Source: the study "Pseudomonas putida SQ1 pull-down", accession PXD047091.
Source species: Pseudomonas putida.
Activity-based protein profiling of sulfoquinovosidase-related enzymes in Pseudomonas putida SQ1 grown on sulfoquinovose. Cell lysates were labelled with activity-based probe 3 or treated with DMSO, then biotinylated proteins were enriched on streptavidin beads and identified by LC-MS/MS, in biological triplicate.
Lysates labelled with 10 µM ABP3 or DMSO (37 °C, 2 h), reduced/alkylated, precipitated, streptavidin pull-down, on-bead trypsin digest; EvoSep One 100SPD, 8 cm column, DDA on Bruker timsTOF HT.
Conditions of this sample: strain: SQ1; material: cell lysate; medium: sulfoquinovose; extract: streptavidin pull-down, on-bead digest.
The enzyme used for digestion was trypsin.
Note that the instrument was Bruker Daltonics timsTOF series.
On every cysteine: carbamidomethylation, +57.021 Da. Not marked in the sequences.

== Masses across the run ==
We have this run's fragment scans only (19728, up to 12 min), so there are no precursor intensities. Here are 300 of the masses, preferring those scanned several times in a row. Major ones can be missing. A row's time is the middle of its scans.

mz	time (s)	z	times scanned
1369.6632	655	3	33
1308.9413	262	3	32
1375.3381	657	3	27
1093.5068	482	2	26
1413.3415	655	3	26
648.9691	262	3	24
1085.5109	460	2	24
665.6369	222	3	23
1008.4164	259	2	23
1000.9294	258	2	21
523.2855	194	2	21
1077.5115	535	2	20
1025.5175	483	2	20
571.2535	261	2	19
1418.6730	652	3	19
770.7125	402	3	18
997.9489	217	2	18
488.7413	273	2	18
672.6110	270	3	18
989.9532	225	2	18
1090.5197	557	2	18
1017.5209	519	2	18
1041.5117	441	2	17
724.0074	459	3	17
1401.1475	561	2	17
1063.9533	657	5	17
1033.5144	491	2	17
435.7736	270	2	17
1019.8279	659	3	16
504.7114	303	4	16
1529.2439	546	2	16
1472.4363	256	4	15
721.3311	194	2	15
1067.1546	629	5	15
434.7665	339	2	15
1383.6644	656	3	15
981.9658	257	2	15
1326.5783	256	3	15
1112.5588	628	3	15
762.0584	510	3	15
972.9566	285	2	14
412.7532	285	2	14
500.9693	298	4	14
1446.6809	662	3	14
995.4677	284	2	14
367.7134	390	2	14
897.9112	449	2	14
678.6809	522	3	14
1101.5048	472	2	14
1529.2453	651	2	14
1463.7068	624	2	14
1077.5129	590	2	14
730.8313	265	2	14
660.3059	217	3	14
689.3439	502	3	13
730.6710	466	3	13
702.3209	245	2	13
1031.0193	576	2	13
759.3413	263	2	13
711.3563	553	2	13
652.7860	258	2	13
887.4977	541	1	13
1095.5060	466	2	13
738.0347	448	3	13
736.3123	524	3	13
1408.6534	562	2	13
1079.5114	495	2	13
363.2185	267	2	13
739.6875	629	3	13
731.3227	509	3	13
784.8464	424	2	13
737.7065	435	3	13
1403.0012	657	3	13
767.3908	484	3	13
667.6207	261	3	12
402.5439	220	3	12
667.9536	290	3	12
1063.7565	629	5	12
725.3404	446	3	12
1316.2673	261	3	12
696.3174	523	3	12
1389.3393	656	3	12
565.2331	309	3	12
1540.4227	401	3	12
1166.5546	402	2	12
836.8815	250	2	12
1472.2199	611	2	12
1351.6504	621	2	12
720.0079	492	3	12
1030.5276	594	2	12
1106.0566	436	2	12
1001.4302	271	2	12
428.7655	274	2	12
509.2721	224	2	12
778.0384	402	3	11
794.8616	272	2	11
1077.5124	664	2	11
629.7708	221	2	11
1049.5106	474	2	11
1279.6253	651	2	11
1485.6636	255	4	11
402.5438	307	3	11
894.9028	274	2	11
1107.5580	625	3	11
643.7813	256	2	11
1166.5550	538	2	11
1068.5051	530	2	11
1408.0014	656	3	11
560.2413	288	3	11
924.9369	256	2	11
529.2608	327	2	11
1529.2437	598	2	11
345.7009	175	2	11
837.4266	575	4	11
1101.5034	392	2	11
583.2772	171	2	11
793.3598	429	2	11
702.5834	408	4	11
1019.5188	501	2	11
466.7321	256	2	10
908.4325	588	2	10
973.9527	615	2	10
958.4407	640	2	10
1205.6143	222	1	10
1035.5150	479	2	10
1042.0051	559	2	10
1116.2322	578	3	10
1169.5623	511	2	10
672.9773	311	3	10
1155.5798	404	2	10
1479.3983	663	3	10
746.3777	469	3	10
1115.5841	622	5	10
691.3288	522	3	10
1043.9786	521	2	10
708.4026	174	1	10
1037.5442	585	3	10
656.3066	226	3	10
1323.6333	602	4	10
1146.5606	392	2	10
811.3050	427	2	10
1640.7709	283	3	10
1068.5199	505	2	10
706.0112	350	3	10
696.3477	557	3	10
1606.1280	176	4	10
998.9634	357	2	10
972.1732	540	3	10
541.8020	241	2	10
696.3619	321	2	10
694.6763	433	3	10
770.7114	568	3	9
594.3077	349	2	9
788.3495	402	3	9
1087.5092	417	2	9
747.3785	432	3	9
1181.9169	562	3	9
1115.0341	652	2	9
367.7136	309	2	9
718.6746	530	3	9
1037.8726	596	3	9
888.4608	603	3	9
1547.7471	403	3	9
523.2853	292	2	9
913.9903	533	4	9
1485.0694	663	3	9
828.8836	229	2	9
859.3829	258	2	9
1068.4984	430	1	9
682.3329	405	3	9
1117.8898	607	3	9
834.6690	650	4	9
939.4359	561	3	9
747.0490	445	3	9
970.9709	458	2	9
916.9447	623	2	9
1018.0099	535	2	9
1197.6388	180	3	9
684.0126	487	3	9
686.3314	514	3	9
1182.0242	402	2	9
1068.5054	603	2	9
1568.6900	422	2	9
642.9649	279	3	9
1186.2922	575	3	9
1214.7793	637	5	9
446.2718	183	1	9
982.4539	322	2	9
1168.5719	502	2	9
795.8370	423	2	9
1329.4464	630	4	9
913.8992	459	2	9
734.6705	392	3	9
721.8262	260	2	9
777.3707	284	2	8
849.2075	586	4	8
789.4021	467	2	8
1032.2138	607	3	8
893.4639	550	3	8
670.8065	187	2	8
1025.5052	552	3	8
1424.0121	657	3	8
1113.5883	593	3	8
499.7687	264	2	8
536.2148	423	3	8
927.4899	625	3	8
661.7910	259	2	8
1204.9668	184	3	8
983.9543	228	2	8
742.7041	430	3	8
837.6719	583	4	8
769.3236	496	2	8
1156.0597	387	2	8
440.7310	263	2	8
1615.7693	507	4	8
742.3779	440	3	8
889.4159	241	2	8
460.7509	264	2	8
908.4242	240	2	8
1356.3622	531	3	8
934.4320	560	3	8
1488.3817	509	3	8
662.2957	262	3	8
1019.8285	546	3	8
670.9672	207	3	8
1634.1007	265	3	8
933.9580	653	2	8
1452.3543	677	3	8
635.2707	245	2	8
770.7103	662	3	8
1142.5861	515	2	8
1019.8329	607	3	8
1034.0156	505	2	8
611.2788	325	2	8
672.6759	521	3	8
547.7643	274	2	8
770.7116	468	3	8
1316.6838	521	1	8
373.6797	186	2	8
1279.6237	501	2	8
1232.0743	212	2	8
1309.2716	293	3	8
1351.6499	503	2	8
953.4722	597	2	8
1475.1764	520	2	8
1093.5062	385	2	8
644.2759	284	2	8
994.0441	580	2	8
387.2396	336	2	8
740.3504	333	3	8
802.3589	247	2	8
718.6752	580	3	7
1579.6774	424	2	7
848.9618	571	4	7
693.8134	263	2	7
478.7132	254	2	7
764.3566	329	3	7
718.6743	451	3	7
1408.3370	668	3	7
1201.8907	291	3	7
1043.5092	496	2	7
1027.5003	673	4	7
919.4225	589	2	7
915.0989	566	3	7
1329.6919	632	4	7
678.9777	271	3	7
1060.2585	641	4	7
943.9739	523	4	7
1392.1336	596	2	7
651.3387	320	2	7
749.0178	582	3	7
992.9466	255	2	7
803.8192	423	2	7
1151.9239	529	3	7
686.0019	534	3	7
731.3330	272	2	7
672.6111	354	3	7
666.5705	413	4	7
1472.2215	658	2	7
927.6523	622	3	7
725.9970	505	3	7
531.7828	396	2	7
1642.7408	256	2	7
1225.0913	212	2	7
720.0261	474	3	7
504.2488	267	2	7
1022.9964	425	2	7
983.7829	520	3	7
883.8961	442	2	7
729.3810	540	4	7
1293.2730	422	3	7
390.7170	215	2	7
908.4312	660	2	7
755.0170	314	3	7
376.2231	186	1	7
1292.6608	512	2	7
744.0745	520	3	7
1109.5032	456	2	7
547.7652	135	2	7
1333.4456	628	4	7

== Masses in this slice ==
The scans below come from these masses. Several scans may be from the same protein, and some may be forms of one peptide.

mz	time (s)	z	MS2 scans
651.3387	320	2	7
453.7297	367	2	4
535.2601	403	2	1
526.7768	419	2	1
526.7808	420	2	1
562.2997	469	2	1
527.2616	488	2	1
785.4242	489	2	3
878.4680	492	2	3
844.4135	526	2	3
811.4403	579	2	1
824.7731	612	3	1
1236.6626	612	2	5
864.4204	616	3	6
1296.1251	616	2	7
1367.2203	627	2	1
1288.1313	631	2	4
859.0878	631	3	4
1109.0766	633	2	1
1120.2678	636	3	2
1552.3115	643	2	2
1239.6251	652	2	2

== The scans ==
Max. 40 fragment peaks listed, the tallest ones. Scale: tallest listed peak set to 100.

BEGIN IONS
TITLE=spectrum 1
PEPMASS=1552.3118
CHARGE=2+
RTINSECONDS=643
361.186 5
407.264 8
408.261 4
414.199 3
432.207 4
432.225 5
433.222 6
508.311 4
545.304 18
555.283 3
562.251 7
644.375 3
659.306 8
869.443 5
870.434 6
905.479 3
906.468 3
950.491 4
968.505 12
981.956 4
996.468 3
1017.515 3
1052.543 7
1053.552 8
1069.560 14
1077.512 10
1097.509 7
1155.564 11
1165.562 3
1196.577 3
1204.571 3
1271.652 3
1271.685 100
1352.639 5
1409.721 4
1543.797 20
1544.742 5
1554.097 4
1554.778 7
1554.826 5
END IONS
Annotated peaks: 361.186 is y3+ +GER | 432.225 is y4+ +A | 545.304 is y5+ +L | 644.375 is y6+ +V | 905.479 is y8+ +FN | 1052.543 is y9+ +F | 1409.721 is y13+ | 1271.685 is y24++ | 562.251 is b5+ | 659.306 is b6+ +P | 869.443 is b8+ +PL | 968.505 is b9+ +V | 1069.560 is b10+ +T | 950.491 is b9-H2O+ | 1543.797 is parent-NH3++ | 407.264 is int. PPLV | 414.199 is int. PTSQ | 508.311 is int. PPLVT | 1053.552 is y9+ iso1
What it could be:
- EDLGFPPLVTPTSQIVGTQAFFNVLAGER 90%

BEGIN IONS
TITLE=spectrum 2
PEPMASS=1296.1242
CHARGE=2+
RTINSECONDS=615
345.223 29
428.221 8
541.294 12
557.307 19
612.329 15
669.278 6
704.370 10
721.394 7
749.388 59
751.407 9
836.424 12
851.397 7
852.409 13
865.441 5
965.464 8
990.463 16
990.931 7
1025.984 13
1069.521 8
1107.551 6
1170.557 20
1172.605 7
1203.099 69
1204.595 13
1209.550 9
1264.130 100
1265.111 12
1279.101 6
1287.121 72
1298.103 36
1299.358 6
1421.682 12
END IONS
Annotated peaks: 345.223 is y3+ +IGR | 557.307 is y5+ +PD | 704.370 is y6+ +F | 851.397 is y7+ +M[+15.9949] | 1069.521 is y9+ +FA | 1170.557 is y10+ +T | 990.463 is y17++ | 1025.984 is y18++ +A | 1203.099 is y22++ | 428.221 is b5+ | 541.294 is b6+ +L | 612.329 is b7+ +A | 749.388 is b8+ +H | 836.424 is b9+ +S | 965.464 is b10+ +E | 1209.550 is b12+ +ED | 1421.682 is b14+ +VL | 721.394 is a8+ | 1264.130 is parent-CH4SO++ | 1287.121 is parent-H2O++
What it could be:
- ADIGALAHSEEDVLTFAM[+15.9949]FPDIGR 99%

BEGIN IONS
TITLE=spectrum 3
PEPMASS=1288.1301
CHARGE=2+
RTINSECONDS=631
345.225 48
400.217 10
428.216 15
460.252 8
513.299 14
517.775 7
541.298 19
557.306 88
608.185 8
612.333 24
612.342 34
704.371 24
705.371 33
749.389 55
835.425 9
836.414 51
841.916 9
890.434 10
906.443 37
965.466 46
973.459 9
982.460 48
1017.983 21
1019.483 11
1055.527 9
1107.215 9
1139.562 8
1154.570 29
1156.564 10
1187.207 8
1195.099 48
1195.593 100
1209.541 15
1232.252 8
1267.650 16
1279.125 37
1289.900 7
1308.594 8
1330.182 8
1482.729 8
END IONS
Relative to scan 2, the neutral mass is about 15.99 Da lighter. Shared peaks include scan 2's b7+, b8+, b9+, b10+, b12+, y3+, y5+ and y6+. Shifted by that mass, divided by the ion's charge: that scan's y7+ to 835.425, y10+ to 1154.570, y17++ to 982.460, y18++ to 1017.983, y22++ to 1195.099.
Annotated peaks: 345.225 is y3+ +IGR | 460.252 is y4+ +D | 557.306 is y5+ +P | 704.371 is y6+ +F | 835.425 is y7+ +M | 906.443 is y8+ +A | 1154.570 is y10+ +TF | 1267.650 is y11+ +L | 982.460 is y17++ | 1017.983 is y18++ +A | 1195.099 is y22++ | 428.216 is b5+ | 541.298 is b6+ +L | 612.333 is b7+ +A | 749.389 is b8+ +H | 836.414 is b9+ +S | 965.466 is b10+ +E | 1209.541 is b12+ +ED | 1308.594 is b13+ +V | 973.459 is y17-H2O++ | 400.217 is a5+ | 513.299 is a6+ | 1279.125 is parent-H2O++ | 1195.593 is y22++ iso1
What it could be:
- ADIGALAHSEEDVLTFAMFPDIGR 99%

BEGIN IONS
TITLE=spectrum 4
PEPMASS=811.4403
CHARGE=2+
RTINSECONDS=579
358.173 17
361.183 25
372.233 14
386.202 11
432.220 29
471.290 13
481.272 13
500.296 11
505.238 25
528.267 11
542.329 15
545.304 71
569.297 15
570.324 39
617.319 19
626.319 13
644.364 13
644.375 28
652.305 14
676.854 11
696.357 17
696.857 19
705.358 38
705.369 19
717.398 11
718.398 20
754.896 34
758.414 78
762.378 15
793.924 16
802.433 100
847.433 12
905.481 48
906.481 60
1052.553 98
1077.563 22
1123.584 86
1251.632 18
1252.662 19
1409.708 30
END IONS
Against scan 1, the neutral mass is about 1481.74 Da lighter. Recurring here: that scan's y3+, y4+, y5+, y6+, y8+, y9+ and y13+.
Annotated peaks: 361.183 is y3+ +GER | 432.220 is y4+ +A | 545.304 is y5+ +L | 644.375 is y6+ +V | 758.414 is y7+ +N | 905.481 is y8+ +F | 1052.553 is y9+ +F | 1123.584 is y10+ +A | 1251.632 is y11+ +Q | 626.319 is y11++ | 676.854 is y12++ +T | 1409.708 is y13+ +G | 705.358 is y13++ | 754.896 is y14++ +V | 570.324 is b6+ | 717.398 is b7+ +F | 1077.563 is b10+ +FNV | 528.267 is y5-NH3+ | 617.319 is y11-H2O++ | 696.357 is y13-H2O++ | 696.857 is y13-NH3++ | 481.272 is b5-H2O+ | 847.433 is b8-NH3+ | 542.329 is a6+ | 802.433 is parent-H2O++ | 358.173 is int. GTQA | 386.202 is int. VGTQ
What it could be:
- IVGTQAFFNVLAGER 99%

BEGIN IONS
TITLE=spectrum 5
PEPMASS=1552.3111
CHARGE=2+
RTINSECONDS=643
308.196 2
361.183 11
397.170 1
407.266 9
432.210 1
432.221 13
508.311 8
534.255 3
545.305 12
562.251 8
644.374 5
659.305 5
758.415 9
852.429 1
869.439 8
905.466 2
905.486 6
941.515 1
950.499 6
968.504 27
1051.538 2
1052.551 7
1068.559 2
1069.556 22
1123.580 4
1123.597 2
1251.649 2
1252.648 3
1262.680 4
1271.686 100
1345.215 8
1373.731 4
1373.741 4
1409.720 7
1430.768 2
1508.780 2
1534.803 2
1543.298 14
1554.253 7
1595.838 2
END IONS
Same precursor as scan 1 and at about the same time. The peaks in common include that scan's y3+, y4+, y5+, y6+, y8+, y9+, y13+ and y24++.
Annotated peaks: 361.183 is y3+ +GER | 432.221 is y4+ +A | 545.305 is y5+ +L | 644.374 is y6+ +V | 758.415 is y7+ +N | 905.486 is y8+ +F | 1052.551 is y9+ +F | 1123.597 is y10+ +A | 1251.649 is y11+ +Q | 1409.720 is y13+ +GT | 1508.780 is y14+ +V | 1068.559 is y20++ | 1271.686 is y24++ | 1345.215 is y25++ +F | 1373.731 is y26++ +G | 562.251 is b5+ | 659.305 is b6+ +P | 869.439 is b8+ +PL | 968.504 is b9+ +V | 1069.556 is b10+ +T | 1595.838 is b15+ | 1262.680 is y24-H2O++ | 397.170 is b4-H2O+ | 950.499 is b9-H2O+ | 1051.538 is b10-H2O+ | 534.255 is a5+ | 1543.298 is parent-H2O++ | 308.196 is int. PPL | 407.266 is int. PPLV | 508.311 is int. PPLVT
What it could be:
- EDLGFPPLVTPTSQIVGTQAFFNVLAGER 99%

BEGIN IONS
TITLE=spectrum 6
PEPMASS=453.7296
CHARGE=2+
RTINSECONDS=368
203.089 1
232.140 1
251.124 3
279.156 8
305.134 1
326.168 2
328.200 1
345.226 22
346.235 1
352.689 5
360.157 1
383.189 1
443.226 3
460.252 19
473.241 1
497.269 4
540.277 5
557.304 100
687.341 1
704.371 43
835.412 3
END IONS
Against scan 3, this peptide measures about 1668.80 Da lighter. Recurring here: that scan's y3+, y4+, y5+, y6+ and y7+.
Annotated peaks: 232.140 is y2+ +GR | 345.226 is y3+ +I | 460.252 is y4+ +D | 557.304 is y5+ +P | 279.156 is y5++ | 704.371 is y6+ +F | 352.689 is y6++ | 835.412 is y7+ +M | 203.089 is b2+ +AM | 328.200 is y3-NH3+ | 443.226 is y4-NH3+ | 540.277 is y5-NH3+ | 687.341 is y6-NH3+ | 360.157 is int. FPD | 473.241 is int. FPDI
What it could be:
- AMFPDIGR 99%

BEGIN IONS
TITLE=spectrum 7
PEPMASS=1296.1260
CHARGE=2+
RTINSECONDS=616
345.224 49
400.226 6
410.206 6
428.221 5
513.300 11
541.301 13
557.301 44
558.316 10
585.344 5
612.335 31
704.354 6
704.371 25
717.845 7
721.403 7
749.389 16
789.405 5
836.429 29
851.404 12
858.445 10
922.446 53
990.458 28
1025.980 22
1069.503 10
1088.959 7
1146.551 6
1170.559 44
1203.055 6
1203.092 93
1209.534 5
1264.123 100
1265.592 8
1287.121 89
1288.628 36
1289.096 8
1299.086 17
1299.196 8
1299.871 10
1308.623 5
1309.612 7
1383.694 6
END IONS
Same precursor as scan 2 and at about the same time. The peaks in common include scan 2's y5+, y6+, y7+, y9+, y10+, y17++, y18++ and y22++.
Annotated peaks: 345.224 is y3+ +IGR | 557.301 is y5+ +PD | 704.371 is y6+ +F | 851.404 is y7+ +M[+15.9949] | 922.446 is y8+ +A | 1069.503 is y9+ +F | 1170.559 is y10+ +T | 990.458 is y17++ | 1025.980 is y18++ +A | 1146.551 is y21++ +GAL | 1203.092 is y22++ +I | 428.221 is b5+ | 541.301 is b6+ +L | 612.335 is b7+ +A | 749.389 is b8+ +H | 836.429 is b9+ +S | 1209.534 is b12+ +EED | 1308.623 is b13+ +V | 858.445 is y8-CH4SO+ | 410.206 is b5-H2O+ | 513.300 is a6+ | 721.403 is a8+ | 1264.123 is parent-CH4SO++ | 1287.121 is parent-H2O++
What it could be:
- ADIGALAHSEEDVLTFAM[+15.9949]FPDIGR 99%

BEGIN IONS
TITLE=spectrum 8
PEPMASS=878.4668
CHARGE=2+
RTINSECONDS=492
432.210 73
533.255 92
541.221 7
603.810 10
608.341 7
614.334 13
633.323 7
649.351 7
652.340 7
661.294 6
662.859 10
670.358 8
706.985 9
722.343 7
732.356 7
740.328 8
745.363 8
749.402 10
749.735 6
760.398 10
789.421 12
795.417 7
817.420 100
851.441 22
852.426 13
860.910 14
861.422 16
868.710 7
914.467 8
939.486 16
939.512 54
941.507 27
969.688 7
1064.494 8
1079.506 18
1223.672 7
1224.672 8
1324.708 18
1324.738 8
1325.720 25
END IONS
Annotated peaks: 432.210 is y4+ | 533.255 is y5+ +T | 939.512 is y9+ | 670.358 is b6+ | 817.420 is b7+ +F | 914.467 is b8+ +P | 1223.672 is b11+ +PLV | 1324.738 is b12+ +T | 662.859 is b12++ | 652.340 is b6-H2O+ | 789.421 is a7+ | 1224.672 is b11+ iso1
What it could be:
- VREDLGFPPLVTPTSQ 90%

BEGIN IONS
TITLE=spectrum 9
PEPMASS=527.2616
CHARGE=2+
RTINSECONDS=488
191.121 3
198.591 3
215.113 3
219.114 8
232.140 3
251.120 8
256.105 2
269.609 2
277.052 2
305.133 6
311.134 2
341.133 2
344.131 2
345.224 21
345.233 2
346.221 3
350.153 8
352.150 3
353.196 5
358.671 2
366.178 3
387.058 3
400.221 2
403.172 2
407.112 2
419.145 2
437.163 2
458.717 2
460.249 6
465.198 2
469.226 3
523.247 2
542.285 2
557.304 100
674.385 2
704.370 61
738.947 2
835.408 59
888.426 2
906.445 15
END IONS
Compared with scan 6, the neutral mass is about 147.06 Da heavier. The peaks in common include that scan's y2+, y3+, y4+, y5+, y6+ and y7+. Moved by the same mass: that scan's b2+ to 350.153 (b3+ here).
Annotated peaks: 232.140 is y2+ +GR | 345.224 is y3+ +I | 460.249 is y4+ +D | 557.304 is y5+ +P | 704.370 is y6+ +F | 835.408 is y7+ +M | 906.445 is y8+ +A | 219.114 is b2+ +FA | 350.153 is b3+ +M | 215.113 is y2-NH3+ | 191.121 is a2+
What it could be:
- FAMFPDIGR 99%

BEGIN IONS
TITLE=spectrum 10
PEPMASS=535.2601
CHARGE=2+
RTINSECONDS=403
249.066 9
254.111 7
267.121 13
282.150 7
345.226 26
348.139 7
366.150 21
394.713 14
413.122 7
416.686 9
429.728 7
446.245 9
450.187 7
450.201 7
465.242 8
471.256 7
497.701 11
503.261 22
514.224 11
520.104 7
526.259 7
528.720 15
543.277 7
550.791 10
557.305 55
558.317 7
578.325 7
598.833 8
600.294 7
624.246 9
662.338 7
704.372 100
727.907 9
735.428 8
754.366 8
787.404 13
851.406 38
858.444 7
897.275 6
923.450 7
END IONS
Against scan 9, the neutral mass is about 16.00 Da heavier. The peaks in common include that scan's y3+, y5+ and y6+. Moved by the same mass: scan 9's b3+ to 366.150, y7+ to 851.406.
Annotated peaks: 345.226 is y3+ +IGR | 557.305 is y5+ +PD | 704.372 is y6+ +F | 851.406 is y7+ +M[+15.9949] | 366.150 is b3+ +FAM[+15.9949] | 858.444 is y8-CH4SO+ | 348.139 is b3-H2O+ | 503.261 is parent-CH4SO++ | 526.259 is parent-H2O++
What it could be:
- FAM[+15.9949]FPDIGR 99%

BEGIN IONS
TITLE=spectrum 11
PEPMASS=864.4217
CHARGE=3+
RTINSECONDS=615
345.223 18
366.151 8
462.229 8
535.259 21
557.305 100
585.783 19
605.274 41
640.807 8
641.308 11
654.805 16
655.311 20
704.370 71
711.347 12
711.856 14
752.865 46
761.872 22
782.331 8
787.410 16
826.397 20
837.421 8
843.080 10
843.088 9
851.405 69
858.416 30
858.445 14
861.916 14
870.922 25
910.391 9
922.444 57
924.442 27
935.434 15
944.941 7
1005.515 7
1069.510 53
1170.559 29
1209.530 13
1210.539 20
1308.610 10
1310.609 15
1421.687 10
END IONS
Same neutral mass as scan 7, in a different charge state and at about the same time. Recurring here: that scan's b13+, y3+, y5+, y6+, y7+, y8+, y9+ and y10+.
Annotated peaks: 345.223 is y3+ +IGR | 557.305 is y5+ +PD | 704.370 is y6+ +F | 851.405 is y7+ +M[+15.9949] | 922.444 is y8+ +A | 1069.510 is y9+ +F | 535.259 is y9++ | 1170.559 is y10+ +T | 585.783 is y10++ | 1209.530 is b12+ | 605.274 is b12++ | 1308.610 is b13+ +V | 654.805 is b13++ | 1421.687 is b14+ +L | 711.347 is b14++ | 761.872 is b15++ +T | 870.922 is b17++ +FA | 787.410 is y7-CH4SO+ | 858.445 is y8-CH4SO+ | 1005.515 is y9-CH4SO+ | 752.865 is b15-H2O++ | 826.397 is b16-H2O++ | 861.916 is b17-H2O++ | 935.434 is b18-H2O++ | 843.088 is parent-CH4SO+++ | 858.416 is parent-H2O+++ | 655.311 is b13++ iso1 | 711.856 is b14++ iso1
What it could be:
- ADIGALAHSEEDVLTFAM[+15.9949]FPDIGR 90%

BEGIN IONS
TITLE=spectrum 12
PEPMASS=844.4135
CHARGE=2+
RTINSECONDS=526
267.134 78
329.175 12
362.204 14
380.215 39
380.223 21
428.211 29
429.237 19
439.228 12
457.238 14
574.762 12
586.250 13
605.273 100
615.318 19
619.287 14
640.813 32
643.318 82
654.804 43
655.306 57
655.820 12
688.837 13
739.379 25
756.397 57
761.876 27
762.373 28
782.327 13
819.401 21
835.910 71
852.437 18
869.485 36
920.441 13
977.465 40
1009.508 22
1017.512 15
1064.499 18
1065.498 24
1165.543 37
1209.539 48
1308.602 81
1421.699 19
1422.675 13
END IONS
Against scan 3, the neutral mass is about 887.43 Da lighter. Shared peaks include scan 3's b5+, b12+ and b13+. Moved by the same mass: that scan's y10+ to 267.134 (y2+ here), y11+ to 380.215 (y3+ here).
Annotated peaks: 267.134 is y2+ +TF | 380.215 is y3+ +L | 428.211 is b5+ | 1209.539 is b12+ | 605.273 is b12++ | 1308.602 is b13+ +V | 654.804 is b13++ | 1421.699 is b14+ +L | 761.876 is b15++ +T | 362.204 is y3-H2O+ | 835.910 is parent-NH3++ | 429.237 is int. DVLT | 655.306 is b13++ iso1 | 762.373 is b15++ iso1
What it could be:
- ADIGALAHSEEDVLTF 75%

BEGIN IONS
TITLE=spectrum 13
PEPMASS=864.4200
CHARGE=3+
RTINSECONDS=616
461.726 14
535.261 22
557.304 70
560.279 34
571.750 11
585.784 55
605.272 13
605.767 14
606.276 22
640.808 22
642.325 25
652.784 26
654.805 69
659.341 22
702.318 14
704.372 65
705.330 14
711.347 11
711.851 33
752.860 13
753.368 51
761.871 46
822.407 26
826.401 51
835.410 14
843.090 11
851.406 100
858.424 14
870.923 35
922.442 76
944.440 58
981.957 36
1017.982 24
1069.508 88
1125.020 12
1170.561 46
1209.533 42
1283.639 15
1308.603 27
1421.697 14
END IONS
Same neutral mass as scan 7, at another charge and at about the same time. Shared peaks include scan 7's b12+, b13+, y5+, y6+, y7+, y8+, y9+ and y10+.
Annotated peaks: 557.304 is y5+ | 704.372 is y6+ +F | 851.406 is y7+ +M[+15.9949] | 922.442 is y8+ +A | 461.726 is y8++ | 1069.508 is y9+ +F | 535.261 is y9++ | 1170.561 is y10+ +T | 585.784 is y10++ | 1283.639 is y11+ +L | 642.325 is y11++ | 1209.533 is b12+ | 605.272 is b12++ | 1308.603 is b13+ +V | 654.805 is b13++ | 1421.697 is b14+ +L | 711.347 is b14++ | 761.871 is b15++ +T | 835.410 is b16++ +F | 870.923 is b17++ +A | 944.440 is b18++ +M[+15.9949] | 1017.982 is b19++ +F | 752.860 is b15-H2O++ | 826.401 is b16-H2O++ | 843.090 is parent-CH4SO+++
What it could be:
- ADIGALAHSEEDVLTFAM[+15.9949]FPDIGR 90%

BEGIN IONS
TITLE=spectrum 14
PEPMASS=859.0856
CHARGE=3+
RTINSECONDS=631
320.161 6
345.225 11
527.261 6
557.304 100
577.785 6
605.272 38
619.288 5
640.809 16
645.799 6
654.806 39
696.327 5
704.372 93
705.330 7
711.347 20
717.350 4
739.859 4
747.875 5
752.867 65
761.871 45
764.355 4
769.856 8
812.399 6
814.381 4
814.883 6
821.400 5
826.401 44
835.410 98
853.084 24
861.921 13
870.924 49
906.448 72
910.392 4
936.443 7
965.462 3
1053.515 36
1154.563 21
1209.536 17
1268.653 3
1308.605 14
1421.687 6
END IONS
The same neutral mass as scan 3, in a different charge state and at about the same time. The peaks in common include that scan's b12+, b13+, y3+, y5+, y6+, y7+, y8+ and y10+.
Annotated peaks: 345.225 is y3+ +IGR | 557.304 is y5+ +PD | 704.372 is y6+ +F | 835.410 is y7+ +M | 906.448 is y8+ +A | 1053.515 is y9+ +F | 527.261 is y9++ | 1154.563 is y10+ +T | 577.785 is y10++ | 965.462 is b10+ | 1209.536 is b12+ +ED | 605.272 is b12++ | 1308.605 is b13+ +V | 654.806 is b13++ | 1421.687 is b14+ +L | 711.347 is b14++ | 761.871 is b15++ +T | 870.924 is b17++ +FA | 936.443 is b18++ +M | 645.799 is b13-H2O++ | 752.867 is b15-H2O++ | 826.401 is b16-H2O++ | 861.921 is b17-H2O++ | 853.084 is parent-H2O+++ | 320.161 is int. TFA
What it could be:
- ADIGALAHSEEDVLTFAMFPDIGR 90%

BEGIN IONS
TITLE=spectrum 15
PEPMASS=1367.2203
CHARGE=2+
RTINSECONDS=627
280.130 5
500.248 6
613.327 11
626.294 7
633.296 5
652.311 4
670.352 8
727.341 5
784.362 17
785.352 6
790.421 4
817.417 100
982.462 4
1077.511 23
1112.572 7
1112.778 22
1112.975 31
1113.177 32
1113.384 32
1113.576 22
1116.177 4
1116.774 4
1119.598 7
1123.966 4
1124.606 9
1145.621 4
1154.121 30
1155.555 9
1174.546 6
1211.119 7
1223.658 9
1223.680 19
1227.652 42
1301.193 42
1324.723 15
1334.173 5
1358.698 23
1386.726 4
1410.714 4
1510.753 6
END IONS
Against scan 8, the neutral mass is about 977.51 Da heavier. Recurring here: that scan's b6+, b7+, b11+ and b12+. Shifted by that mass: scan 8's y5+ to 1510.753 (y14+ here).
Annotated peaks: 280.130 is y2+ +FN | 626.294 is y5+ +QAF | 727.341 is y6+ +T | 784.362 is y7+ +G | 1510.753 is y14+ | 500.248 is b4+ | 613.327 is b5+ +L | 670.352 is b6+ +G | 817.417 is b7+ +F | 1124.606 is b10+ +PPL | 1223.680 is b11+ +V | 1324.723 is b12+ +T | 1154.121 is b22++ | 1227.652 is b23++ +F | 1301.193 is b24++ +F | 1145.621 is b22-NH3++ | 1358.698 is parent-NH3++
What it could be:
- VREDLGFPPLVTPTSQIVGTQAFFN 99%

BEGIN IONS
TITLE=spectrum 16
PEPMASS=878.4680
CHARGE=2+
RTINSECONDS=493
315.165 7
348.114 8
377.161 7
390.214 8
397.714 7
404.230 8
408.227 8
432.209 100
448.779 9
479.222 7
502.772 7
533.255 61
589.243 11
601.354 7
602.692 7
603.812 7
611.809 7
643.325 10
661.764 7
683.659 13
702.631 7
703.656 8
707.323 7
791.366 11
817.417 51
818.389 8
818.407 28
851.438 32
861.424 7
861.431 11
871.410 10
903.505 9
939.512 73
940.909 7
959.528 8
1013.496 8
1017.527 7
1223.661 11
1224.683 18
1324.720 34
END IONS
The same precursor as scan 8 and at about the same time. The peaks in common include scan 8's b7+, b12+, y4+, y5+ and y9+.
Annotated peaks: 432.209 is y4+ | 533.255 is y5+ +T | 939.512 is y9+ | 817.417 is b7+ | 1324.720 is b12+
What it could be:
- VREDLGFPPLVTPTSQ 60%

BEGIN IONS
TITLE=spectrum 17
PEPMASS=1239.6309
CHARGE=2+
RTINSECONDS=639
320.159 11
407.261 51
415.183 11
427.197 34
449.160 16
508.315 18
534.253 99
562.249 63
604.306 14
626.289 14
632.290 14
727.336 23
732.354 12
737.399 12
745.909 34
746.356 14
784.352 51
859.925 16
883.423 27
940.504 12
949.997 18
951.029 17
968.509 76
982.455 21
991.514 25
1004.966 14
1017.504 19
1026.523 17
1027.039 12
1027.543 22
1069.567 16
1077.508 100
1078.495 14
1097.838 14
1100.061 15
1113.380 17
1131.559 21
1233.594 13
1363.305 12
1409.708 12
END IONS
Relative to scan 15, this peptide measures about 255.18 Da lighter. Shared peaks include scan 15's y5+, y6+ and y7+. Moved by the same mass: scan 15's b6+ to 415.183 (b4+ here), b7+ to 562.249 (b5+ here), b11+ to 968.509 (b9+ here), b12+ to 1069.567 (b10+ here).
Annotated peaks: 427.197 is y3+ +FFN | 626.289 is y5+ +QA | 727.336 is y6+ +T | 784.352 is y7+ +G | 883.423 is y8+ +V | 1409.708 is y13+ | 415.183 is b4+ | 562.249 is b5+ +F | 968.509 is b9+ | 1069.567 is b10+ +T | 534.253 is a5+ | 407.261 is int. PPLV | 508.315 is int. PPLVT
What it could be:
- EDLGFPPLVTPTSQIVGTQAFFN 90%

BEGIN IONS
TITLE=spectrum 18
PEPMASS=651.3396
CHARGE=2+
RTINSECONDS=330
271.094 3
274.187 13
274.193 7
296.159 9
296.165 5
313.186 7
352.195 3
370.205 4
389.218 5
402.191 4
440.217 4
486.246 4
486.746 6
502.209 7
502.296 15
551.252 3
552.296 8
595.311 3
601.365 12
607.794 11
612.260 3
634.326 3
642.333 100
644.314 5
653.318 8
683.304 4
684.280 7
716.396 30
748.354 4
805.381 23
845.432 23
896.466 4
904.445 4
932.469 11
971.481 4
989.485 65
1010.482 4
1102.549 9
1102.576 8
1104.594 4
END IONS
Annotated peaks: 274.187 is y2+ +VR | 389.218 is y3+ +D | 502.296 is y4+ +I | 601.365 is y5+ +V | 716.396 is y6+ +D | 845.432 is y7+ +E | 932.469 is y8+ +S | 989.485 is y9+ +G | 1102.576 is y10+ +I | 313.186 is b3+ +QAI | 370.205 is b4+ +G | 971.481 is y9-H2O+ | 486.246 is y9-H2O++ | 296.159 is b3-NH3+ | 352.195 is b4-H2O+ | 440.217 is b5-NH3+ | 683.304 is b7-H2O+ | 684.280 is b7-NH3+ | 1010.482 is b10-H2O+ | 642.333 is parent-H2O++
What it could be:
- QAIGSEDVIDVR 99%

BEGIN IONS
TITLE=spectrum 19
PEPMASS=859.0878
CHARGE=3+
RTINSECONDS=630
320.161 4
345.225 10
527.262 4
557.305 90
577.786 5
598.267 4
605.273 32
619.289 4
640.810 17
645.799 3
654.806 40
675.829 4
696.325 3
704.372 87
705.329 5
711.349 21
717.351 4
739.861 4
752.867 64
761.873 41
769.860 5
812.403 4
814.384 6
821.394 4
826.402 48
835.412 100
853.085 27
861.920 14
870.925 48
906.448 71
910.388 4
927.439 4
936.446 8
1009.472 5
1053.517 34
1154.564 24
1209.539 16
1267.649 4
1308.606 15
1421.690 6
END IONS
Same neutral mass as scan 3, at another charge and at about the same time. The peaks in common include scan 3's b13+, y3+, y5+, y6+, y7+, y8+, y10+ and y11+.
Annotated peaks: 345.225 is y3+ +IGR | 557.305 is y5+ +PD | 704.372 is y6+ +F | 835.412 is y7+ +M | 906.448 is y8+ +A | 1053.517 is y9+ +F | 527.262 is y9++ | 1154.564 is y10+ +T | 577.786 is y10++ | 1267.649 is y11+ +L | 1209.539 is b12+ | 605.273 is b12++ | 1308.606 is b13+ +V | 654.806 is b13++ | 1421.690 is b14+ +L | 711.349 is b14++ | 761.873 is b15++ +T | 870.925 is b17++ +FA | 936.446 is b18++ +M | 1009.472 is y18-NH3++ | 645.799 is b13-H2O++ | 752.867 is b15-H2O++ | 826.402 is b16-H2O++ | 861.920 is b17-H2O++ | 927.439 is b18-H2O++ | 853.085 is parent-H2O+++ | 320.161 is int. TFA
What it could be:
- ADIGALAHSEEDVLTFAMFPDIGR 90%

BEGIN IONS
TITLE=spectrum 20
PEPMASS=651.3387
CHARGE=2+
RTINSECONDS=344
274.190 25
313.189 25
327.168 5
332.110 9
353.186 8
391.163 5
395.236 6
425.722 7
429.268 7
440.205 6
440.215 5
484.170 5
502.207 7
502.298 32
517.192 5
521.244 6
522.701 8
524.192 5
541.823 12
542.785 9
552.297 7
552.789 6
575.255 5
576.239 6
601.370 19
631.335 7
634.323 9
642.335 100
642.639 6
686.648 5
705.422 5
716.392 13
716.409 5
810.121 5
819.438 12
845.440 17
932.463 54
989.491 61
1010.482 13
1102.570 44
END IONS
Same precursor as scan 18 and at about the same time. The peaks in common include that scan's y2+, y4+, y5+, y6+, y7+, y8+, y9+ and y10+.
Annotated peaks: 274.190 is y2+ +VR | 502.298 is y4+ +ID | 601.370 is y5+ +V | 716.392 is y6+ +D | 845.440 is y7+ +E | 932.463 is y8+ +S | 989.491 is y9+ +G | 1102.570 is y10+ +I | 313.189 is b3+ +QAI | 542.785 is y10-H2O++ | 353.186 is b4-NH3+ | 440.215 is b5-NH3+ | 1010.482 is b10-H2O+ | 642.335 is parent-H2O++ | 332.110 is int. SED
What it could be:
- QAIGSEDVIDVR 99%

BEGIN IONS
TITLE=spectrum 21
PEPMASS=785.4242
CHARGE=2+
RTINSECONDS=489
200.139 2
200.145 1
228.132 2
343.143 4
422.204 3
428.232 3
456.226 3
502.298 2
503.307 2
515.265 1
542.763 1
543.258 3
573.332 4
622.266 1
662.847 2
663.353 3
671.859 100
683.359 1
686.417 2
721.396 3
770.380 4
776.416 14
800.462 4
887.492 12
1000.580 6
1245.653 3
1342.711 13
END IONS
Annotated peaks: 502.298 is y4+ | 573.332 is y5+ +A | 686.417 is y6+ +L | 800.462 is y7+ +N | 887.492 is y8+ +S | 1000.580 is y9+ +I | 1245.653 is y12+ +GGM | 1342.711 is y13+ +P | 671.859 is y13++ | 721.396 is y14++ +V | 228.132 is b2+ +QV | 683.359 is b7+ | 770.380 is b8+ +S | 662.847 is y13-H2O++ | 663.353 is y13-NH3++ | 422.204 is b5-NH3+ | 200.139 is a2+ | 776.416 is parent-H2O++ | 343.143 is int. PGGM | 456.226 is int. PGGMI | 543.258 is int. PGGMIS
What it could be:
- QVPGGMISNLANQLK 99%

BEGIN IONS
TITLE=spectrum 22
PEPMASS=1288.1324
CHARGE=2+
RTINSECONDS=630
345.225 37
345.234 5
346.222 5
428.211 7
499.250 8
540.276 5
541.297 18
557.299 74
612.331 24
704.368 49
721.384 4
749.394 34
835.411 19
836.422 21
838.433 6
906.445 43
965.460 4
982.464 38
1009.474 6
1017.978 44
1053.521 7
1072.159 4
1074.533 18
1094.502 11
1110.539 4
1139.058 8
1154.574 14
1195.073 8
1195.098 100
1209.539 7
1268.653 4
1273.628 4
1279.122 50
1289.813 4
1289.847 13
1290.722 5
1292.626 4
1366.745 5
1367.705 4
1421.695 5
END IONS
Same precursor as scan 3 and at about the same time. Recurring here: scan 3's y5+, y6+, y7+, y8+, y10+, y17++, y18++ and y22++.
Annotated peaks: 345.225 is y3+ +IGR | 557.299 is y5+ +PD | 704.368 is y6+ +F | 835.411 is y7+ +M | 906.445 is y8+ +A | 1053.521 is y9+ +F | 1154.574 is y10+ +T | 1366.745 is y12+ +VL | 982.464 is y17++ | 1017.978 is y18++ +A | 1074.533 is y19++ +L | 1195.098 is y22++ +IGA | 428.211 is b5+ | 541.297 is b6+ +L | 612.331 is b7+ +A | 749.394 is b8+ +H | 836.422 is b9+ +S | 965.460 is b10+ +E | 1094.502 is b11+ +E | 1209.539 is b12+ +D | 1421.695 is b14+ +VL | 540.276 is y5-NH3+ | 1009.474 is y18-NH3++ | 1279.122 is parent-H2O++
What it could be:
- ADIGALAHSEEDVLTFAMFPDIGR 99%

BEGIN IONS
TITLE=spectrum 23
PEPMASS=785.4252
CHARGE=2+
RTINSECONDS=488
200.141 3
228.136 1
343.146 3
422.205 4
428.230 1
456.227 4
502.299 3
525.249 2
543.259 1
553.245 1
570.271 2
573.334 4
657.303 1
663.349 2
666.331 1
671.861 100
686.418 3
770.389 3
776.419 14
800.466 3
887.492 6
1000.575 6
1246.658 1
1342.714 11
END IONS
Same precursor as scan 21 and at about the same time. Shared peaks include that scan's y4+, y5+, y6+, y7+, y8+, y9+, y13+ and y13++.
Annotated peaks: 502.299 is y4+ | 573.334 is y5+ +A | 686.418 is y6+ +L | 800.466 is y7+ +N | 887.492 is y8+ +S | 1000.575 is y9+ +I | 1342.714 is y13+ | 671.861 is y13++ | 228.136 is b2+ +QV | 570.271 is b6+ | 770.389 is b8+ +IS | 663.349 is y13-NH3++ | 422.205 is b5-NH3+ | 553.245 is b6-NH3+ | 666.331 is b7-NH3+ | 200.141 is a2+ | 776.419 is parent-H2O++ | 343.146 is int. PGGM | 456.227 is int. PGGMI | 543.259 is int. PGGMIS
What it could be:
- QVPGGMISNLANQLK 99%

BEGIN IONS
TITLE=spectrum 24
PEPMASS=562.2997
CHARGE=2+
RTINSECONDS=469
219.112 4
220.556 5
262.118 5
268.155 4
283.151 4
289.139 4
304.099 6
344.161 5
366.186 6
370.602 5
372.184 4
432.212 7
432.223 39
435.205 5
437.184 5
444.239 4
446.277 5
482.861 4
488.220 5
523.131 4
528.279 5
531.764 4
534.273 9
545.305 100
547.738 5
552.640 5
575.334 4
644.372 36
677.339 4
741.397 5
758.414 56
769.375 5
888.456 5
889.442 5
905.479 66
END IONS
Against scan 4, the neutral mass is about 498.28 Da lighter. The peaks in common include scan 4's y4+, y5+, y6+, y7+ and y8+. Moved by the same mass: scan 4's b7+ to 219.112 (b2+ here).
Annotated peaks: 432.223 is y4+ | 545.305 is y5+ +L | 644.372 is y6+ +V | 758.414 is y7+ +N | 905.479 is y8+ +F | 219.112 is b2+ +AF | 366.186 is b3+ +F | 344.161 is y3-NH3+ | 528.279 is y5-NH3+ | 741.397 is y7-NH3+ | 888.456 is y8-NH3+ | 444.239 is y8-H2O++ | 262.118 is int. FN
What it could be:
- AFFNVLAGER 99%

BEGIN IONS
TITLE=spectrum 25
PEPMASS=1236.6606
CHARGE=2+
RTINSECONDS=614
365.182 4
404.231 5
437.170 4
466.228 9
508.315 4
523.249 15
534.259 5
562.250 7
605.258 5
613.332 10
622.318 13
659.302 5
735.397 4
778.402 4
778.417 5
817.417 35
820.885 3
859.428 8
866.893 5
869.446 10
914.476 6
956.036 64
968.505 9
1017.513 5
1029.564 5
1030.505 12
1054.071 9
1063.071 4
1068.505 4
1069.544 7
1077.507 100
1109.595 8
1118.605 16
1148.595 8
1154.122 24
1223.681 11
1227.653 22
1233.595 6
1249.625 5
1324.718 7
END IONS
Compared with scan 15, this peptide measures about 261.12 Da lighter. Shared peaks include that scan's b5+, b7+, b11+, b12+ and b22++. Moved by the same mass: that scan's y5+ to 365.182 (y3+ here), y6+ to 466.228 (y4+ here), y7+ to 523.249 (y5+ here), y14+ to 1249.625 (y12+ here).
Annotated peaks: 365.182 is y3+ +QAF | 466.228 is y4+ +T | 523.249 is y5+ +G | 622.318 is y6+ +V | 735.397 is y7+ +I | 1148.595 is y11+ | 1249.625 is y12+ +T | 613.332 is b5+ | 817.417 is b7+ +GF | 914.476 is b8+ +P | 1223.681 is b11+ +PLV | 1324.718 is b12+ +T | 869.446 is b16++ | 1118.605 is b21++ | 1154.122 is b22++ +A | 1109.595 is b21-H2O++ | 1227.653 is parent-H2O++ | 508.315 is int. PPLVT
What it could be:
- VREDLGFPPLVTPTSQIVGTQAF 99%

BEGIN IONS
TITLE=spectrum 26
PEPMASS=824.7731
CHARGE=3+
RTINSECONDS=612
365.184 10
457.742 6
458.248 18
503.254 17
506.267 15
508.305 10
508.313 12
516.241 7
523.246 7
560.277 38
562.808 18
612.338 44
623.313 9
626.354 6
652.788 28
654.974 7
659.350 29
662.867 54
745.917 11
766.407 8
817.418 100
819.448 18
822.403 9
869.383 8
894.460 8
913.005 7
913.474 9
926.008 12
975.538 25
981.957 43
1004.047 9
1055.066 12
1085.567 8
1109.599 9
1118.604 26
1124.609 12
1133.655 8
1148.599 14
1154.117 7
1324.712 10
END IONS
The same neutral mass as scan 25, in a different charge state and at about the same time. Shared peaks include that scan's b7+, b12+, b21++, b22++, y3+, y5+ and y11+.
Annotated peaks: 365.184 is y3+ +QAF | 523.246 is y5+ +GT | 1148.599 is y11+ | 817.418 is b7+ | 457.742 is b8++ +P | 506.267 is b9++ +P | 1124.609 is b10+ +L | 562.808 is b10++ | 612.338 is b11++ +V | 1324.712 is b12+ +T | 662.867 is b12++ | 926.008 is b17++ | 975.538 is b18++ +V | 1004.047 is b19++ +G | 1118.604 is b21++ +TQ | 1154.117 is b22++ +A | 1109.599 is b21-H2O++ | 508.313 is int. PPLVT | 626.354 is int. PTSQIV
What it could be:
- VREDLGFPPLVTPTSQIVGTQAF 99%

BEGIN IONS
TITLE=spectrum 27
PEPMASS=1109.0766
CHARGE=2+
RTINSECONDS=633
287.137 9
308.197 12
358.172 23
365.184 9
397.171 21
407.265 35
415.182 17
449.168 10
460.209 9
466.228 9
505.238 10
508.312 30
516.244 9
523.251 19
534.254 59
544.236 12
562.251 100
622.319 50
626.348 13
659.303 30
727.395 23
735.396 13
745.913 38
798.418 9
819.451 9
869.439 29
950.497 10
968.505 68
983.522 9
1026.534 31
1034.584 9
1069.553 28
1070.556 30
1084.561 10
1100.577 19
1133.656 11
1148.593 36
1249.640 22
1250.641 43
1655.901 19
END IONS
Compared with scan 26, this peptide measures about 255.16 Da lighter. Shared peaks include that scan's y3+, y5+ and y11+. Moved by the same mass: that scan's b7+ to 562.251 (b5+ here), b10+ to 869.439 (b8+ here), b12+ to 1069.553 (b10+ here).
Annotated peaks: 365.184 is y3+ +QAF | 466.228 is y4+ +T | 523.251 is y5+ +G | 622.319 is y6+ +V | 735.396 is y7+ +I | 950.497 is y9+ +SQ | 1148.593 is y11+ +PT | 1249.640 is y12+ +T | 1655.901 is y16+ | 415.182 is b4+ | 562.251 is b5+ +F | 659.303 is b6+ +P | 869.439 is b8+ +PL | 968.505 is b9+ +V | 1069.553 is b10+ +T | 505.238 is y5-H2O+ | 397.171 is b4-H2O+ | 544.236 is b5-H2O+ | 534.254 is a5+ | 308.197 is int. PPL | 358.172 is int. GTQA | 407.265 is int. PPLV | 508.312 is int. PPLVT | 626.348 is int. PTSQIV | 1070.556 is b10+ iso1
What it could be:
- EDLGFPPLVTPTSQIVGTQAF 99%

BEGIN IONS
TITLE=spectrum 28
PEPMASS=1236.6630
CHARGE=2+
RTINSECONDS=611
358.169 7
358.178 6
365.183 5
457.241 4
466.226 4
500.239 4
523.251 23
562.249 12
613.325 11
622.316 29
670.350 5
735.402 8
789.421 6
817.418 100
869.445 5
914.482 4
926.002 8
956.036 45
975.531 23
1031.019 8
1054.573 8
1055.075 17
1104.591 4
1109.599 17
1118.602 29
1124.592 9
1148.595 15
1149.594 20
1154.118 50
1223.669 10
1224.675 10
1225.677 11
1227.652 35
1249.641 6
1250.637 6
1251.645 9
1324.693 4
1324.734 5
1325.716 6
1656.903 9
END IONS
Same precursor as scan 25 and at about the same time. Recurring here: scan 25's b22++, y3+, y4+, y5+, y6+, y7+, y11+ and y12+.
Annotated peaks: 365.183 is y3+ +QAF | 466.226 is y4+ +T | 523.251 is y5+ +G | 622.316 is y6+ +V | 735.402 is y7+ +I | 1148.595 is y11+ | 1249.641 is y12+ +T | 500.239 is b4+ | 613.325 is b5+ +L | 670.350 is b6+ +G | 817.418 is b7+ +F | 914.482 is b8+ +P | 1124.592 is b10+ +PL | 1223.669 is b11+ +V | 1324.734 is b12+ +T | 869.445 is b16++ | 926.002 is b17++ +I | 975.531 is b18++ +V | 1054.573 is b20++ +GT | 1118.602 is b21++ +Q | 1154.118 is b22++ +A | 1109.599 is b21-H2O++ | 789.421 is a7+ | 1227.652 is parent-H2O++ | 358.169 is int. GTQA | 1055.075 is b20++ iso1 | 1149.594 is y11+ iso1 | 1224.675 is b11+ iso1 | 1225.677 is b11+ iso2 | 1250.637 is y12+ iso1 | 1251.645 is y12+ iso2
What it could be:
- VREDLGFPPLVTPTSQIVGTQAF 99%

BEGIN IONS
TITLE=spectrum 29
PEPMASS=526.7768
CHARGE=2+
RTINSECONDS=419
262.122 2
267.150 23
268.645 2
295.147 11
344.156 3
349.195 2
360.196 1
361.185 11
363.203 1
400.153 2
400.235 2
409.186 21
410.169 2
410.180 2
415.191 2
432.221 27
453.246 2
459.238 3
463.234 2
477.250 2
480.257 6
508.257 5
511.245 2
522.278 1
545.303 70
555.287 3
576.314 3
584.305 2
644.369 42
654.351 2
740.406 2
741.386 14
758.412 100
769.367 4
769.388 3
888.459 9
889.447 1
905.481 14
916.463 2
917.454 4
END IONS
Against scan 24, this peptide measures about 71.05 Da lighter. The peaks in common include that scan's y4+, y5+, y6+, y7+ and y8+. Moved by the same mass: scan 24's b3+ to 295.147 (b2+ here).
Annotated peaks: 361.185 is y3+ +GER | 432.221 is y4+ +A | 545.303 is y5+ +L | 644.369 is y6+ +V | 758.412 is y7+ +N | 905.481 is y8+ +F | 453.246 is y8++ | 295.147 is b2+ +FF | 409.186 is b3+ +N | 508.257 is b4+ +V | 344.156 is y3-NH3+ | 415.191 is y4-NH3+ | 740.406 is y7-H2O+ | 741.386 is y7-NH3+ | 888.459 is y8-NH3+ | 267.150 is a2+ | 480.257 is a4+
What it could be:
- FFNVLAGER 99%

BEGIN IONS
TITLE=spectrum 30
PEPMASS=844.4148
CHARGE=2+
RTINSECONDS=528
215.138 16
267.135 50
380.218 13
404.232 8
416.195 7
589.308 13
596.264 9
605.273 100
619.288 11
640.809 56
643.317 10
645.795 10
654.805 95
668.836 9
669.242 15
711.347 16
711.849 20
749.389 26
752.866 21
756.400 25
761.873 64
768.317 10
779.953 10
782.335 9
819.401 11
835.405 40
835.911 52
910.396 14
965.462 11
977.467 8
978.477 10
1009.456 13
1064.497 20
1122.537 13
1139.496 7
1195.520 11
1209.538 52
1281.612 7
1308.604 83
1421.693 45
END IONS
Compared with scan 14, this peptide measures about 887.42 Da lighter. Recurring here: scan 14's b10+, b12+, b12++, b13+, b13++, b14+, b14++ and b15++. Moved by the same mass: scan 14's y10+ to 267.135 (y2+ here).
Annotated peaks: 267.135 is y2+ +TF | 380.218 is y3+ +L | 749.389 is b8+ | 965.462 is b10+ +SE | 1209.538 is b12+ +ED | 605.273 is b12++ | 1308.604 is b13+ +V | 654.805 is b13++ | 1421.693 is b14+ +L | 711.347 is b14++ | 761.873 is b15++ +T | 596.264 is b12-H2O++ | 645.795 is b13-H2O++ | 752.866 is b15-H2O++ | 835.405 is parent-H2O++ | 215.138 is int. LT | 711.849 is b14++ iso1 | 835.911 is parent-H2O++ iso1
What it could be:
- ADIGALAHSEEDVLTF 85%

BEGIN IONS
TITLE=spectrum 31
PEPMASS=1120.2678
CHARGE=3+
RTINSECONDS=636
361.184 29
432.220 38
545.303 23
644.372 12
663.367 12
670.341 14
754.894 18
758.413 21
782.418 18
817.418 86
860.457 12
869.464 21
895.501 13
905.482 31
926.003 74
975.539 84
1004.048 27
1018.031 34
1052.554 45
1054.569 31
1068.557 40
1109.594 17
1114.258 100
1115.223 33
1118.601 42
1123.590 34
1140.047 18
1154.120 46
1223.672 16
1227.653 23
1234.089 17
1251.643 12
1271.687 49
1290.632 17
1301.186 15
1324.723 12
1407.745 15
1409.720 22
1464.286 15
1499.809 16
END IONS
Against scan 1, this peptide measures about 255.17 Da heavier. Recurring here: that scan's y3+, y4+, y5+, y6+, y8+, y9+, y13+ and y24++. Moved by the same mass: that scan's b5+ to 817.418 (b7+ here), b9+ to 1223.672 (b11+ here), b10+ to 1324.723 (b12+ here).
Annotated peaks: 361.184 is y3+ +GER | 432.220 is y4+ +A | 545.303 is y5+ +L | 644.372 is y6+ +V | 758.413 is y7+ +N | 905.482 is y8+ +F | 1052.554 is y9+ +F | 1123.590 is y10+ +A | 1251.643 is y11+ +Q | 1409.720 is y13+ +GT | 754.894 is y14++ +V | 1018.031 is y19++ | 1068.557 is y20++ +T | 1271.687 is y24++ | 817.418 is b7+ | 1223.672 is b11+ | 1324.723 is b12+ +T | 869.464 is b16++ | 926.003 is b17++ +I | 975.539 is b18++ +V | 1004.048 is b19++ +G | 1054.569 is b20++ +T | 1118.601 is b21++ +Q | 1154.120 is b22++ +A | 1227.653 is b23++ +F | 1301.186 is b24++ +F | 1407.745 is b26++ +NV | 1464.286 is b27++ +L | 1499.809 is b28++ +A | 860.457 is b16-H2O++ | 1109.594 is b21-H2O++ | 1114.258 is parent-H2O+++
What it could be:
- VREDLGFPPLVTPTSQIVGTQAFFNVLAGER 99%

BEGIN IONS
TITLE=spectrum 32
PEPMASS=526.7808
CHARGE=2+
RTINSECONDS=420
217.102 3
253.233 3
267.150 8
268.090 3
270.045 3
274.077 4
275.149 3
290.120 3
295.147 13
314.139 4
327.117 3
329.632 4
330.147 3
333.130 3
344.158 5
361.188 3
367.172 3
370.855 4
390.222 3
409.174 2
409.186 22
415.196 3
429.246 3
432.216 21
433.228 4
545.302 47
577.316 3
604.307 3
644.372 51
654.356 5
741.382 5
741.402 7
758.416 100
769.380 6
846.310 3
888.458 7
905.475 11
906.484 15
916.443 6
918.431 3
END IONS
Same precursor as scan 29 and at about the same time. Recurring here: scan 29's b2+, b3+, y3+, y4+, y5+, y6+, y7+ and y8+.
Annotated peaks: 361.188 is y3+ +GER | 432.216 is y4+ +A | 545.302 is y5+ +L | 644.372 is y6+ +V | 758.416 is y7+ +N | 905.475 is y8+ +F | 295.147 is b2+ +FF | 409.186 is b3+ +N | 344.158 is y3-NH3+ | 415.196 is y4-NH3+ | 741.382 is y7-NH3+ | 888.458 is y8-NH3+ | 604.307 is b5-NH3+ | 267.150 is a2+
What it could be:
- FFNVLAGER 99%

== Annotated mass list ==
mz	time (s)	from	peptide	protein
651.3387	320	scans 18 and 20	QAIGSEDVIDVR	cfiA
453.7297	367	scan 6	AMFPDIGR	cfiA
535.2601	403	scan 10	FAM[+15.9949]FPDIGR	cfiA
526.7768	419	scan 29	FFNVLAGER	cfiA
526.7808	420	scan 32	FFNVLAGER	cfiA
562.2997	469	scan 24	AFFNVLAGER	cfiA
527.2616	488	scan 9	FAMFPDIGR	cfiA
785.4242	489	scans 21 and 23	QVPGGMISNLANQLK	cfiA
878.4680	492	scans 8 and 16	VREDLGFPPLVTPTSQ	cfiA
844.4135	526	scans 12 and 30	ADIGALAHSEEDVLTF	cfiA
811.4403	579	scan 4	IVGTQAFFNVLAGER	cfiA
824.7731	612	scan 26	VREDLGFPPLVTPTSQIVGTQAF	cfiA
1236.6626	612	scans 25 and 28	VREDLGFPPLVTPTSQIVGTQAF	cfiA
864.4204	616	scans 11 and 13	ADIGALAHSEEDVLTFAM[+15.9949]FPDIGR	cfiA
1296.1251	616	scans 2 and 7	ADIGALAHSEEDVLTFAM[+15.9949]FPDIGR	cfiA
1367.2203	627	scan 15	VREDLGFPPLVTPTSQIVGTQAFFN	cfiA
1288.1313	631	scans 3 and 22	ADIGALAHSEEDVLTFAMFPDIGR	cfiA
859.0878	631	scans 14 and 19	ADIGALAHSEEDVLTFAMFPDIGR	cfiA
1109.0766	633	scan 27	EDLGFPPLVTPTSQIVGTQAF	cfiA
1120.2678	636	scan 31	VREDLGFPPLVTPTSQIVGTQAFFNVLAGER	cfiA
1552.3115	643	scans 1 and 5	EDLGFPPLVTPTSQIVGTQAFFNVLAGER	cfiA
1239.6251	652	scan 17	EDLGFPPLVTPTSQIVGTQAFFN	cfiA

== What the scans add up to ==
- Scans 1, 2, 3, 4, 5, 6, 7, 8, 9, 10, 11, 13, 14, 15, 17, 18, 19, 20, 21, 22, 23, 24, 25, 26, 27, 28, 29, 30, 31 and 32: 16 peptides of Oxaloacetate decarboxylase subunit alpha (cfiA, A0A379KF64). These scans cover residues 296-310, 328-358, 388-399 and 413-436 of its 602 residues. Scans 12 and 16 may belong here too.